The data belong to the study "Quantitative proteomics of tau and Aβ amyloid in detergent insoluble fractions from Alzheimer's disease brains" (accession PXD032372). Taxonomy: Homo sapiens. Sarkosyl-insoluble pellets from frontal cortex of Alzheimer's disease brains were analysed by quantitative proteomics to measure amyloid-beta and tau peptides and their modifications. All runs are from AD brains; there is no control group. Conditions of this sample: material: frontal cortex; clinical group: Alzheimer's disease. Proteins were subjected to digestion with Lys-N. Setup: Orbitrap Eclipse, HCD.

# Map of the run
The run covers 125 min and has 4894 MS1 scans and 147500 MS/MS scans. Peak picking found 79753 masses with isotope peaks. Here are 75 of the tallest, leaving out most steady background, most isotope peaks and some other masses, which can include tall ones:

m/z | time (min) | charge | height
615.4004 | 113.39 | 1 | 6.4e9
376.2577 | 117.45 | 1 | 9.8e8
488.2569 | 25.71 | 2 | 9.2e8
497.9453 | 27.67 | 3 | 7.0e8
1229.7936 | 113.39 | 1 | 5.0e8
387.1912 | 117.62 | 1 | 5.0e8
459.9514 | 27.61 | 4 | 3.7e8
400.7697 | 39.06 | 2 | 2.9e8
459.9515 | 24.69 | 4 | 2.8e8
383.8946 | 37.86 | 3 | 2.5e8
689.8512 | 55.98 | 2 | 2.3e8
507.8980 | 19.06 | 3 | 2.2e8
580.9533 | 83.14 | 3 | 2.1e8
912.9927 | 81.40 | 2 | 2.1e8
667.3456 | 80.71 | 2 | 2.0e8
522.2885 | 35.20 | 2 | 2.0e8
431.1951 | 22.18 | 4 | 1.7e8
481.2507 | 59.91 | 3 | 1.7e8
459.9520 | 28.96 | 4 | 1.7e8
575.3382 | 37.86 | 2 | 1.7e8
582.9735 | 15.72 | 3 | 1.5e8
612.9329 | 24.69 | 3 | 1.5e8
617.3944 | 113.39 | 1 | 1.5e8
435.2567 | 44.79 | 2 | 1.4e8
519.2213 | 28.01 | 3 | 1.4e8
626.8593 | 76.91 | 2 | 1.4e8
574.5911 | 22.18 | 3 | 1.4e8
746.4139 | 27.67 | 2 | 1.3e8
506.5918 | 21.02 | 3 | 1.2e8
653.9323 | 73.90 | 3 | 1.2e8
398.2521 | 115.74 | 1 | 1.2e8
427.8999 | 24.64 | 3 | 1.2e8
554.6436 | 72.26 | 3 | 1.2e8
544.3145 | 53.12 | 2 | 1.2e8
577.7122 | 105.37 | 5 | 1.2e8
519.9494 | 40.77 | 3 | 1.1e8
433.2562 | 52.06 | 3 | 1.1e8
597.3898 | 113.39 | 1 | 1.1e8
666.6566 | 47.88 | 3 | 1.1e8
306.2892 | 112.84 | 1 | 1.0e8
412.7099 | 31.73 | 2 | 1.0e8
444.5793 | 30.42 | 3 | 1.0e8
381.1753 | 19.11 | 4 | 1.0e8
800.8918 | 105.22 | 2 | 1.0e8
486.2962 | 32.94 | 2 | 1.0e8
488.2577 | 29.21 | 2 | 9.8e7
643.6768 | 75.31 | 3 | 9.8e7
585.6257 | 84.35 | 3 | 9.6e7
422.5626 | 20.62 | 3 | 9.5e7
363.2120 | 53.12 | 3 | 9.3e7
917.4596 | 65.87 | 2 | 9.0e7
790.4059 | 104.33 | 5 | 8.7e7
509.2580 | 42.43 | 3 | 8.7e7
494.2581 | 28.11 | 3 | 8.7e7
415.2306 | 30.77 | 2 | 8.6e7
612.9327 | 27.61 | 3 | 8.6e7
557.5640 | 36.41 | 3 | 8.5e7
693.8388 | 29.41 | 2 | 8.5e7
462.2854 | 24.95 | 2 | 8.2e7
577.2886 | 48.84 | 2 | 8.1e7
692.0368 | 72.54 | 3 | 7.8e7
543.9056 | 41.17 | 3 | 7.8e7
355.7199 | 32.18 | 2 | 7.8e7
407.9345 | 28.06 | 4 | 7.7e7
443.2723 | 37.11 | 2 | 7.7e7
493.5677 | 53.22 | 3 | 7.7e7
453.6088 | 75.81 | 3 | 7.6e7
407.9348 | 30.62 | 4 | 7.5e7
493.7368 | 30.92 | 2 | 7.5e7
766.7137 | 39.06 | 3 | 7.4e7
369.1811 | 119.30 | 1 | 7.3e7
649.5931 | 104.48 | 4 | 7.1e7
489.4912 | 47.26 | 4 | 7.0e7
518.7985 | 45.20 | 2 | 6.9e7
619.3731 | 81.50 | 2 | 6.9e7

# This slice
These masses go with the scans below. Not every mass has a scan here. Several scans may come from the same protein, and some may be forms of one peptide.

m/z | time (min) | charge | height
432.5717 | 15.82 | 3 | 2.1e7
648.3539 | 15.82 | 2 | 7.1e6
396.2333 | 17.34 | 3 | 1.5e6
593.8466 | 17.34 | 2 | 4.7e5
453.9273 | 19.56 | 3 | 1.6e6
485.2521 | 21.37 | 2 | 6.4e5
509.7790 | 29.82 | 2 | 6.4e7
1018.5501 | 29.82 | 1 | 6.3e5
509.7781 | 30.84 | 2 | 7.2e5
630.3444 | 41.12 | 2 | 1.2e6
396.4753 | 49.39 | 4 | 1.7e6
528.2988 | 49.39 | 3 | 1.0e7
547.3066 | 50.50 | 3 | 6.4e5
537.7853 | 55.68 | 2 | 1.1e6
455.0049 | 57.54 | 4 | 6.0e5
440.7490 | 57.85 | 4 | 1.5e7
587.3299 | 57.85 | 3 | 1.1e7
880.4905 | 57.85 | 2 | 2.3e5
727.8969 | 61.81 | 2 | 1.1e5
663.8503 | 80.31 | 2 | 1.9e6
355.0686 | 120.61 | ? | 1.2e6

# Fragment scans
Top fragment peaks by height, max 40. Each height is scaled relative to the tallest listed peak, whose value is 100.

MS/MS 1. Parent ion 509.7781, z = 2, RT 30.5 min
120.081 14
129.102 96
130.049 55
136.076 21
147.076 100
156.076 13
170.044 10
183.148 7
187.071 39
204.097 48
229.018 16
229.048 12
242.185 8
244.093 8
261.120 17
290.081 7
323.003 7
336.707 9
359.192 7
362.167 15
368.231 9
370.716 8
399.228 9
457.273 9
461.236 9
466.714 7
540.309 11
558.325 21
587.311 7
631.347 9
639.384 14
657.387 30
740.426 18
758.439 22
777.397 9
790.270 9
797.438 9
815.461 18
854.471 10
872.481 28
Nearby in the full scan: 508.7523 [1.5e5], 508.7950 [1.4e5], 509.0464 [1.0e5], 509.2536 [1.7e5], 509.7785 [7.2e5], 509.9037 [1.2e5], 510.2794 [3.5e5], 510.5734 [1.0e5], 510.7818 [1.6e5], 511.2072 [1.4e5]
Possible sequences:
  KGLSATVTGGQ [99%]
Source protein: Myelin proteolipid protein (PLP1, P60201)
Peak assignments:
* 147.076 = y1 +Q
* 204.097 = y2 +G
* 261.120 = y3 +G
* 362.167 = y4 +T
* 461.236 = y5 +V
* 457.273 = b5
* 558.325 = b6 +T
* 657.387 = b7 +V
* 758.439 = b8 +T
* 815.461 = b9 +G
* 872.481 = b10 +G
* 130.049 = y1-NH3
* 187.071 = y2-NH3
* 244.093 = y3-NH3
* 368.231 = b4-H2O
* 540.309 = b6-H2O
* 639.384 = b7-H2O
* 740.426 = b8-H2O
* 370.716 = b8-H2O++
* 797.438 = b9-H2O
* 399.228 = b9-H2O++
* 854.471 = b10-H2O
* 359.192 = int(SATV)

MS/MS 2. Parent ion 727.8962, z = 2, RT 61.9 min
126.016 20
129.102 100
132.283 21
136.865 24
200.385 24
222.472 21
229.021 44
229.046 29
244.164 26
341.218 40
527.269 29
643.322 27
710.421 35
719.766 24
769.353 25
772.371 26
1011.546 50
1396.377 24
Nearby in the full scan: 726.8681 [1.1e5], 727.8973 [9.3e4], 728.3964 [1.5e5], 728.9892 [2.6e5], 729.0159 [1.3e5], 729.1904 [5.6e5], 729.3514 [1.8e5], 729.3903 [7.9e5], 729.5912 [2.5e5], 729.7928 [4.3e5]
Possible sequences:
  KESVPEFPLSPPK [90%]
Source protein: Stathmin (STMN1, P16949)
Peak assignments:
* 244.164 = y2 +PK
* 341.218 = y3 +P
* 1011.546 = y9
* 129.102 = y1-H2O

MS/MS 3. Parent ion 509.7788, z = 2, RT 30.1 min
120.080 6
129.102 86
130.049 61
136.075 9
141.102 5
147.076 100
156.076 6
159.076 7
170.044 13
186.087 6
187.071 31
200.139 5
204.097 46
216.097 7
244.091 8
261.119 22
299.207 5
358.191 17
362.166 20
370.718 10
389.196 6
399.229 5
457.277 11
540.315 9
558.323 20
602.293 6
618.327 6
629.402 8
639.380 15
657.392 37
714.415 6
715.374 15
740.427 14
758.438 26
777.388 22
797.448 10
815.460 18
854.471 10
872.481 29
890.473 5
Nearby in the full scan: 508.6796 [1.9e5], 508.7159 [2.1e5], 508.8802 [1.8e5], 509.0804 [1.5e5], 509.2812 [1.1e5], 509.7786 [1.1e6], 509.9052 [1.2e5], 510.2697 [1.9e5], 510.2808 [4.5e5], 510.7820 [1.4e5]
The same precursor as scan 1 and at about the same time. The peaks in common include scan 1's b7, b8, b9, b10, y1, y2, y3 and y4.
Possible sequences:
  KGLSATVTGGQ [99%]
Source protein: Myelin proteolipid protein (PLP1, P60201)
Peak assignments:
* 147.076 = y1 +Q
* 204.097 = y2 +G
* 261.119 = y3 +G
* 362.166 = y4 +T
* 299.207 = b3 +KGL
* 457.277 = b5 +SA
* 558.323 = b6 +T
* 657.392 = b7 +V
* 758.438 = b8 +T
* 815.460 = b9 +G
* 872.481 = b10 +G
* 130.049 = y1-NH3
* 186.087 = y2-H2O
* 187.071 = y2-NH3
* 244.091 = y3-NH3
* 540.315 = b6-H2O
* 639.380 = b7-H2O
* 740.427 = b8-H2O
* 370.718 = b8-H2O++
* 797.448 = b9-H2O
* 399.229 = b9-H2O++
* 854.471 = b10-H2O
* 159.076 = int(SA)
* 216.097 = int(TGG)

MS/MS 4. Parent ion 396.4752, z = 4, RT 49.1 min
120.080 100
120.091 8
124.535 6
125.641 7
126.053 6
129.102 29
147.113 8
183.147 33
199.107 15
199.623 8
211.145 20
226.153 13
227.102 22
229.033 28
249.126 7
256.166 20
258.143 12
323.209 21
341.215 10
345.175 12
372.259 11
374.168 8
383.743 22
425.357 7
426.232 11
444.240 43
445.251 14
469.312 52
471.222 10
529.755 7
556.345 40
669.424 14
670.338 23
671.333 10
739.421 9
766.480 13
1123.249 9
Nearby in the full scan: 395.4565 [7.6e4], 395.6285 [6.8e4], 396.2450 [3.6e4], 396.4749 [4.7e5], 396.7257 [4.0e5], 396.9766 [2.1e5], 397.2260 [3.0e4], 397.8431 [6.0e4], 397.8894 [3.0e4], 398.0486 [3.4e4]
Possible sequences:
  KESVPEFPLSPPKK [99%]
Source protein: Stathmin (STMN1, P16949)
Peak assignments:
* 147.113 = y1 +K
* 372.259 = y3 +PK
* 469.312 = y4 +P
* 556.345 = y5 +S
* 669.424 = y6 +L
* 766.480 = y7 +P
* 383.743 = y7++
* 256.166 = y7+++
* 258.143 = b2 +KE
* 345.175 = b3 +S
* 444.240 = b4 +V
* 670.338 = b6 +PE
* 129.102 = y1-H2O
* 426.232 = b4-H2O
* 183.147 = int(PL-CO)
* 199.107 = int(PE-CO)
* 211.145 = int(PL)
* 226.153 = int(PK)
* 227.102 = int(PE)
* 323.209 = int(PPK)
* 374.168 = int(PEF)
* 471.222 = int(PEFP)
* 671.333 = int(PEFPLS)
* 120.080 = imm F

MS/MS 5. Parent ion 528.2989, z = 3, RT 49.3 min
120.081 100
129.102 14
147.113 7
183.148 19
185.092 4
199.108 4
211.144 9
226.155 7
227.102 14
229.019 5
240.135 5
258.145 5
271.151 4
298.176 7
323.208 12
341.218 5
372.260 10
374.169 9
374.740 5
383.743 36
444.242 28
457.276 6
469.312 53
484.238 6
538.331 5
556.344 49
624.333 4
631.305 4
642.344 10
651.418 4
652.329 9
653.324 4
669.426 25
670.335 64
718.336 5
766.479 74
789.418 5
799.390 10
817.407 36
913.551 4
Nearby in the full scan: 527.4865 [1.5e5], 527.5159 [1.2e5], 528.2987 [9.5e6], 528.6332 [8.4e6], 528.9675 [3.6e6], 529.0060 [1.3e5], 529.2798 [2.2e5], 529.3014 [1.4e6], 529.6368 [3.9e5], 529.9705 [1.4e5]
The same neutral mass as scan 4, in a different charge state and at about the same time. Recurring here: scan 4's b6, y1, y3, y4, y5, y6, y7 and y7++.
Possible sequences:
  KESVPEFPLSPPKK [99%]
Source protein: Stathmin (STMN1, P16949)
Peak assignments:
* 147.113 = y1 +K
* 372.260 = y3 +PK
* 469.312 = y4 +P
* 556.344 = y5 +S
* 669.426 = y6 +L
* 766.479 = y7 +P
* 383.743 = y7++
* 913.551 = y8 +F
* 457.276 = y8++
* 258.145 = b2 +KE
* 444.242 = b4 +SV
* 271.151 = b5++ +P
* 670.335 = b6 +E
* 817.407 = b7 +F
* 129.102 = y1-H2O
* 538.331 = y5-H2O
* 651.418 = y6-H2O
* 374.740 = y7-H2O++
* 240.135 = b2-H2O
* 652.329 = b6-H2O
* 799.390 = b7-H2O
* 642.344 = a6
* 183.148 = int(PL-CO)
* 185.092 = int(SP)
* 199.108 = int(PE-CO)
* 211.144 = int(PL)
* 226.155 = int(PK)
* 227.102 = int(PE)
* 298.176 = int(PLS)
* 323.208 = int(PPK)
* 374.169 = int(PEF)
* 120.081 = imm F

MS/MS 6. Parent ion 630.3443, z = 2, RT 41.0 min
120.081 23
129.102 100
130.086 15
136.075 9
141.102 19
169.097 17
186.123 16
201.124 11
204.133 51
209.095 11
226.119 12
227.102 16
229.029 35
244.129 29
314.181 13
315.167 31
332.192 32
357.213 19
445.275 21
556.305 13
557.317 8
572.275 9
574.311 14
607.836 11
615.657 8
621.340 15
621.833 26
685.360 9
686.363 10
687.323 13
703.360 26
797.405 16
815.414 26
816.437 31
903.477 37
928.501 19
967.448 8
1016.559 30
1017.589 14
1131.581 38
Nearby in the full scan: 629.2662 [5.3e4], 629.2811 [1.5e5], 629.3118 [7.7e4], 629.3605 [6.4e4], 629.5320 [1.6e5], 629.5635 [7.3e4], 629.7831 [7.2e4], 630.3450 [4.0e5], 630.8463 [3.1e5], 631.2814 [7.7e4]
Possible sequences: no peptide assigned

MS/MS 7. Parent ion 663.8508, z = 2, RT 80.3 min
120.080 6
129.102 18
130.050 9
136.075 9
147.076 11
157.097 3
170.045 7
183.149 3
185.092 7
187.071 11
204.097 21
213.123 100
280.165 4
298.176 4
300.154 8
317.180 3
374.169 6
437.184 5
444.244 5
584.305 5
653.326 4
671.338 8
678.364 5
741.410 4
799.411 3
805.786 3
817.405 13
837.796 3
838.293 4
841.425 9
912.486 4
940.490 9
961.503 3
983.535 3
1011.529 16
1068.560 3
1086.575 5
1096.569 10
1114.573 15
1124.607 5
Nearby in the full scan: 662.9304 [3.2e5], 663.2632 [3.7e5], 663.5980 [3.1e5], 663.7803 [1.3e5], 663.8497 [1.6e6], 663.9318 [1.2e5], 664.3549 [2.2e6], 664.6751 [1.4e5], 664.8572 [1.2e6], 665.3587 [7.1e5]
Against scan 4, the neutral mass is about 256.18 Da lighter. The peaks in common include scan 4's b4. Shifted by that mass: scan 4's y4 to 213.123 (y2 here), y5 to 300.154 (y3 here).
Possible sequences:
  KESVPEFPLSPP [90%]
Source protein: Stathmin (STMN1, P16949)
Peak assignments:
* 213.123 = y2 +PP
* 300.154 = y3 +S
* 444.244 = b4
* 817.405 = b7 +PEF
* 1114.573 = b10 +PLS
* 1096.569 = b10-H2O
* 317.180 = a3
* 1086.575 = a10
* 157.097 = int(SP-CO)
* 185.092 = int(SP)
* 280.165 = int(PLS-H2O)
* 298.176 = int(PLS)
* 374.169 = int(PEF)
* 584.305 = int(PEFPL)
* 671.338 = int(PEFPLS)
* 120.080 = imm F

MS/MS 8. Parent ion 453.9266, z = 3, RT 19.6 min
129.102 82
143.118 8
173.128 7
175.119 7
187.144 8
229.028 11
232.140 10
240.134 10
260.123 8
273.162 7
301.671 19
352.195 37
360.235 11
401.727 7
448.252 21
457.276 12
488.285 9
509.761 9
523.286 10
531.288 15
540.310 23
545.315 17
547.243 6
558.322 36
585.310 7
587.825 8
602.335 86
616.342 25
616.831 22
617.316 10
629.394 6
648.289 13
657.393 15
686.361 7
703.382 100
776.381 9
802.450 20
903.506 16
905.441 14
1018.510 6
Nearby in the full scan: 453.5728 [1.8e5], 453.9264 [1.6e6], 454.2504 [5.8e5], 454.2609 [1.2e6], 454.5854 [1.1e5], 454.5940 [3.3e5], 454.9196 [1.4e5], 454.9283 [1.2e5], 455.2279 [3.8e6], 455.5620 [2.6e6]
Compared with scan 3, the neutral mass is about 341.21 Da heavier. Shared peaks include that scan's b5, b6 and b7. Shifted by that mass: scan 3's y2 to 545.315 (y5 here), y3 to 602.335 (y6 here), y4 to 703.382 (y7 here).
Possible sequences:
  KGLSATVTGGQKGR [99%]
Source protein: Myelin proteolipid protein (PLP1, P60201)
Peak assignments:
* 175.119 = y1 +R
* 232.140 = y2 +G
* 360.235 = y3 +K
* 545.315 = y5 +GQ
* 273.162 = y5++
* 602.335 = y6 +G
* 301.671 = y6++
* 703.382 = y7 +T
* 352.195 = y7++
* 802.450 = y8 +V
* 401.727 = y8++
* 903.506 = y9 +T
* 531.288 = y11++ +SA
* 587.825 = y12++ +L
* 616.342 = y13++ +G
* 457.276 = b5
* 558.322 = b6 +T
* 657.393 = b7 +V
* 585.310 = y6-NH3
* 686.361 = y7-NH3
* 540.310 = b6-H2O
* 629.394 = a7
* 448.252 = precursor-NH3+++
* 260.123 = int(SAT)

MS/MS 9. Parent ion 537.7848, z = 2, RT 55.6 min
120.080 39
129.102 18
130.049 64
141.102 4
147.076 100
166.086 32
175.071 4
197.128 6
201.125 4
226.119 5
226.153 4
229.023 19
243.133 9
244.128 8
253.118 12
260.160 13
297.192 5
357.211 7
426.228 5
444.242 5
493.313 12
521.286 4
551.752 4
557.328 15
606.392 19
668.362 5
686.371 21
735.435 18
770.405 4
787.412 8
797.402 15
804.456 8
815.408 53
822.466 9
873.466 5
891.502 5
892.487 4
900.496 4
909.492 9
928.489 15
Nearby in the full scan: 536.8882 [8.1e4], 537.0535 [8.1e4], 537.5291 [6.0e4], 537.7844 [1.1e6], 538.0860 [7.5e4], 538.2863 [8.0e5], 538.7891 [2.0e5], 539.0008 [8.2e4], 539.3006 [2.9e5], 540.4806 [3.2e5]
Possible sequences:
  KDLSLEEIQ [99%]
Source protein: Stathmin (STMN1, P16949) (or a close relative)
Peak assignments:
* 147.076 = y1 +Q
* 260.160 = y2 +I
* 244.128 = b2 +KD
* 357.211 = b3 +L
* 444.242 = b4 +S
* 557.328 = b5 +L
* 686.371 = b6 +E
* 815.408 = b7 +E
* 928.489 = b8 +I
* 130.049 = y1-NH3
* 243.133 = y2-NH3
* 226.119 = b2-H2O
* 426.228 = b4-H2O
* 668.362 = b6-H2O
* 797.402 = b7-H2O
* 787.412 = a7
* 900.496 = a8

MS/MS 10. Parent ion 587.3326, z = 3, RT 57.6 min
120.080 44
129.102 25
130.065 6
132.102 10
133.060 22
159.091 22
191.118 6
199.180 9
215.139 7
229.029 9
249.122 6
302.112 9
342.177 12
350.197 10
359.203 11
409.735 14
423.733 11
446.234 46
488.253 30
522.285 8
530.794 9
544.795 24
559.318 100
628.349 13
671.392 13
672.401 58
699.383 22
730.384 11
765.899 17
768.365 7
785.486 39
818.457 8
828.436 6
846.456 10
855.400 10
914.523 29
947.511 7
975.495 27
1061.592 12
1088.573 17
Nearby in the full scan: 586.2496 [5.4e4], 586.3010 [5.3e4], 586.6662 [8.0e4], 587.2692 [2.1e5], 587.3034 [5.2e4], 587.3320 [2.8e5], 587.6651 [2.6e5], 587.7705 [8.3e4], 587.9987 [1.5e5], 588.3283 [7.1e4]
Possible sequences:
  KRASGQAFELILSPRS [99%]
Source protein: Stathmin (STMN1, P16949)
Peak assignments:
* 359.203 = y3 +PRS
* 446.234 = y4 +S
* 559.318 = y5 +L
* 672.401 = y6 +I
* 785.486 = y7 +L
* 914.523 = y8 +E
* 1061.592 = y9 +F
* 628.349 = b6
* 699.383 = b7 +A
* 350.197 = b7++
* 846.456 = b8 +F
* 423.733 = b8++
* 975.495 = b9 +E
* 488.253 = b9++
* 1088.573 = b10 +L
* 544.795 = b10++
* 342.177 = y3-NH3
* 828.436 = b8-H2O
* 671.392 = a7
* 818.457 = a8
* 120.080 = imm F

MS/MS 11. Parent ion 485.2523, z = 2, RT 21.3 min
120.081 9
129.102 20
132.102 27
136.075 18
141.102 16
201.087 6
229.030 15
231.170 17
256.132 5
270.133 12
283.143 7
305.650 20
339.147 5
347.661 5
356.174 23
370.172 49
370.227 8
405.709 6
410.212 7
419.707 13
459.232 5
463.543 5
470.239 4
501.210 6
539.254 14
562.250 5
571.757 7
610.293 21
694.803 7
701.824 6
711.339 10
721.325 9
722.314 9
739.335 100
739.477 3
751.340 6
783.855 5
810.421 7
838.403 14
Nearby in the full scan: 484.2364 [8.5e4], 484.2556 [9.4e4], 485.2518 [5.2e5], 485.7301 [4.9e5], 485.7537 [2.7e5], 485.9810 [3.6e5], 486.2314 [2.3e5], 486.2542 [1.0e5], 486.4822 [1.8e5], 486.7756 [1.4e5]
Possible sequences:
  KSH[+57.0215]EAEVL [55%]
  [+57.0215]-KSHEAEVL [15%]
  anything else [30%]
Source protein: Stathmin (STMN1, P16949), if the peptide is right
Peak assignments, assuming the first:
* 132.102 = y1 +L
* 231.170 = y2 +V
* 410.212 = b3 +KSH[+57.0215]
* 539.254 = b4 +E
* 270.133 = b4++
* 610.293 = b5 +A
* 305.650 = b5++
* 739.335 = b6 +E
* 370.172 = b6++
* 838.403 = b7 +V
* 419.707 = b7++
* 721.325 = b6-H2O
* 722.314 = b6-NH3
* 711.339 = a6
* 201.087 = int(EA)

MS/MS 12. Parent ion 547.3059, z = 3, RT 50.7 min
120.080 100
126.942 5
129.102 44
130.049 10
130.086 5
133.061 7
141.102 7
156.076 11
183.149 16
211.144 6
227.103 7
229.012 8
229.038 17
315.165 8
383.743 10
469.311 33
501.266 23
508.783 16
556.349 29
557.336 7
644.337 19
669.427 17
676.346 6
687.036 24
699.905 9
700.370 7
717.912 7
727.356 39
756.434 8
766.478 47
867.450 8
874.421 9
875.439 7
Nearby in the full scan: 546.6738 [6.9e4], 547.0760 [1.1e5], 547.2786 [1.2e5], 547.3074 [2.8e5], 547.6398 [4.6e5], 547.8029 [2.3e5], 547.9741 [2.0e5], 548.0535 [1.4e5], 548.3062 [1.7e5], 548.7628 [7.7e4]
Relative to scan 5, the neutral mass is about 57.02 Da heavier. Shared peaks include scan 5's y4, y6, y7 and y7++. Moved by the same mass: scan 5's b2 to 315.165, b4 to 501.266, b6 to 727.356, b7 to 874.421.
Possible sequences:
  KE[+57.0215]SVPEFPLSPPKK [60%]
  K[+57.0215]ESVPEFPLSPPKK [10%]
  [+57.0215]-KESVPEFPLSPPKK [5%]
  anything else [25%]
Source protein: Stathmin (STMN1, P16949), if the peptide is right
Peak assignments, assuming the first:
* 469.311 = y4
* 669.427 = y6 +LS
* 766.478 = y7 +P
* 383.743 = y7++
* 315.165 = b2 +KE[+57.0215]
* 501.266 = b4 +SV
* 727.356 = b6 +PE
* 874.421 = b7 +F
* 129.102 = y1-H2O
* 130.086 = y1-NH3
* 183.149 = int(PL-CO)
* 211.144 = int(PL)
* 227.103 = int(PE)
* 120.080 = imm F

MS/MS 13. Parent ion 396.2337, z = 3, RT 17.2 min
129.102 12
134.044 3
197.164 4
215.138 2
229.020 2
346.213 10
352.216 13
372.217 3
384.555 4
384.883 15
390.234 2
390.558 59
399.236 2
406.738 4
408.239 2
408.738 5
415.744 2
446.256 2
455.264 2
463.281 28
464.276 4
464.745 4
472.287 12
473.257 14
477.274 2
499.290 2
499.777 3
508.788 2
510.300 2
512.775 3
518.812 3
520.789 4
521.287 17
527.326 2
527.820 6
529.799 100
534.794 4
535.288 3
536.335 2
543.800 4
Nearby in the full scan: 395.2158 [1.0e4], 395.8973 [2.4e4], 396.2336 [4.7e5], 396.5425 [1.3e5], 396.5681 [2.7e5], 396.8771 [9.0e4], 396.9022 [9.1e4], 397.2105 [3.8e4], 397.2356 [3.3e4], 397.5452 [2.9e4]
Possible sequences:
  KLERLREKD [99%]
Source protein: Stathmin (STMN1, P16949)
Peak assignments:
* 134.044 = y1 +D
* 408.738 = y6++
* 473.257 = y7++ +E
* 529.799 = y8++ +L
* 527.326 = b4
* 463.281 = b7++ +LRE
* 464.745 = y7-NH3++
* 520.789 = y8-H2O++
* 521.287 = y8-NH3++
* 510.300 = b4-NH3
* 518.812 = b8-NH3++
* 390.234 = precursor-H2O+++
* 390.558 = precursor-NH3+++
* 399.236 = int(LER)

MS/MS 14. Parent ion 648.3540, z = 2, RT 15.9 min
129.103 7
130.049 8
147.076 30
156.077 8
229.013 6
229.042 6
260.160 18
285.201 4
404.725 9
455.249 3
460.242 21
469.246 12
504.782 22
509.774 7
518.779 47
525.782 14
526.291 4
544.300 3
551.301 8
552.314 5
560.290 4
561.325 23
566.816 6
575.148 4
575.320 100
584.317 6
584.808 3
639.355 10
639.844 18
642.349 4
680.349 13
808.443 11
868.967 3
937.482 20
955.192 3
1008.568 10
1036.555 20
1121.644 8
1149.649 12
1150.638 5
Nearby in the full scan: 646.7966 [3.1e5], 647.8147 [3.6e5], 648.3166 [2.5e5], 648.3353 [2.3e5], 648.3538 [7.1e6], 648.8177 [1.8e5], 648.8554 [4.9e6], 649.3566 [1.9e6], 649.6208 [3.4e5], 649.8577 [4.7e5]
Possible sequences:
  KREHEKEVLQ [99%]
Source protein: Stathmin (STMN1, P16949)
Peak assignments:
* 147.076 = y1 +Q
* 260.160 = y2 +L
* 584.317 = y9++
* 285.201 = b2 +KR
* 551.301 = b4 +EH
* 680.349 = b5 +E
* 808.443 = b6 +K
* 404.725 = b6++
* 937.482 = b7 +E
* 469.246 = b7++
* 1036.555 = b8 +V
* 518.779 = b8++
* 1149.649 = b9 +L
* 575.320 = b9++
* 130.049 = y1-NH3
* 460.242 = b7-H2O++
* 509.774 = b8-H2O++
* 566.816 = b9-NH3++
* 1121.644 = a9
* 639.355 = precursor-H2O++
* 639.844 = precursor-NH3++

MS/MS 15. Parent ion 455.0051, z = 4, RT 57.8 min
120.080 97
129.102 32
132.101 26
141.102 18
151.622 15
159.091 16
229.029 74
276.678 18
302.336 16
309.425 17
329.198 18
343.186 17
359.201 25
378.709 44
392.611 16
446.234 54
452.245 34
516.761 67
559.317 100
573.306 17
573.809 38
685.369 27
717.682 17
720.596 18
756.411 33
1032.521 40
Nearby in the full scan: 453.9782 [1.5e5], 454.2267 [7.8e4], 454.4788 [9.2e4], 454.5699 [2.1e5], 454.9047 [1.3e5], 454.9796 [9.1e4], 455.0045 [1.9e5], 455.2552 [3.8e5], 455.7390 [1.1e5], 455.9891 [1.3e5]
Possible sequences:
  [+57.0215]-KRASGQAFELILSPRS [30%]
  K[+57.0215]RASGQAFELILSPRS [15%]
  anything else [55%]
Source protein: Stathmin (STMN1, P16949), if the peptide is right
Peak assignments, assuming the first:
* 359.201 = y3 +PRS
* 446.234 = y4 +S
* 559.317 = y5 +L
* 685.369 = b6
* 343.186 = b6++
* 756.411 = b7 +A
* 378.709 = b7++
* 452.245 = b8++ +F
* 1032.521 = b9 +E
* 516.761 = b9++
* 573.306 = b10++ +L
* 120.080 = imm F

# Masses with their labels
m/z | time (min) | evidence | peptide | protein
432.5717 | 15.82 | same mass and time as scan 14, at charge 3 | KREHEKEVLQ | STMN1
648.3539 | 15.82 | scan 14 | KREHEKEVLQ | STMN1
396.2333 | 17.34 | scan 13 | KLERLREKD | STMN1
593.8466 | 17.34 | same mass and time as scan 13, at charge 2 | KLERLREKD | STMN1
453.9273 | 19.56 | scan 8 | KGLSATVTGGQKGR | PLP1
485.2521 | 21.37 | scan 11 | KSH[+57.0215]EAEVL (uncertain) | STMN1, if the peptide is right
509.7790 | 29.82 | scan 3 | KGLSATVTGGQ | PLP1
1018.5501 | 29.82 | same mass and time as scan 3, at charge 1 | KGLSATVTGGQ | PLP1
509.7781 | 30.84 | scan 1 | KGLSATVTGGQ | PLP1
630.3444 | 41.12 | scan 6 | no label | -
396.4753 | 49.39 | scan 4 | KESVPEFPLSPPKK | STMN1
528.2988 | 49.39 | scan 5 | KESVPEFPLSPPKK | STMN1
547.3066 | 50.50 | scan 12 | KE[+57.0215]SVPEFPLSPPKK (uncertain) | STMN1, if the peptide is right
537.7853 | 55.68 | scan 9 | KDLSLEEIQ | STMN1 (or a close relative)
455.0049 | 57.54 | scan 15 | [+57.0215]-KRASGQAFELILSPRS (only a guess) | STMN1, if the peptide is right
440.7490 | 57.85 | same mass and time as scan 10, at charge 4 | KRASGQAFELILSPRS | STMN1
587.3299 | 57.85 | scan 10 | KRASGQAFELILSPRS | STMN1
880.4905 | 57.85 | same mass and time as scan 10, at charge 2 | KRASGQAFELILSPRS | STMN1
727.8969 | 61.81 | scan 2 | KESVPEFPLSPPK | STMN1
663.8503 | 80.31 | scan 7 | KESVPEFPLSPP | STMN1
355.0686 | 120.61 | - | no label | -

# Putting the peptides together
- Scans 1, 3 and 8: 2 peptides of Myelin proteolipid protein (PLP1, P60201). These scans cover residues 111-124 of its 277 residues.
- Scans 2, 4, 5, 7, 9, 10, 13 and 14: 7 peptides of Stathmin (STMN1, P16949). These scans cover residues 13-51, 75-84 and 119-127 of its 149 residues. 1 of the peptides could also come from a close relative. Scans 11, 12 and 15 may belong here too.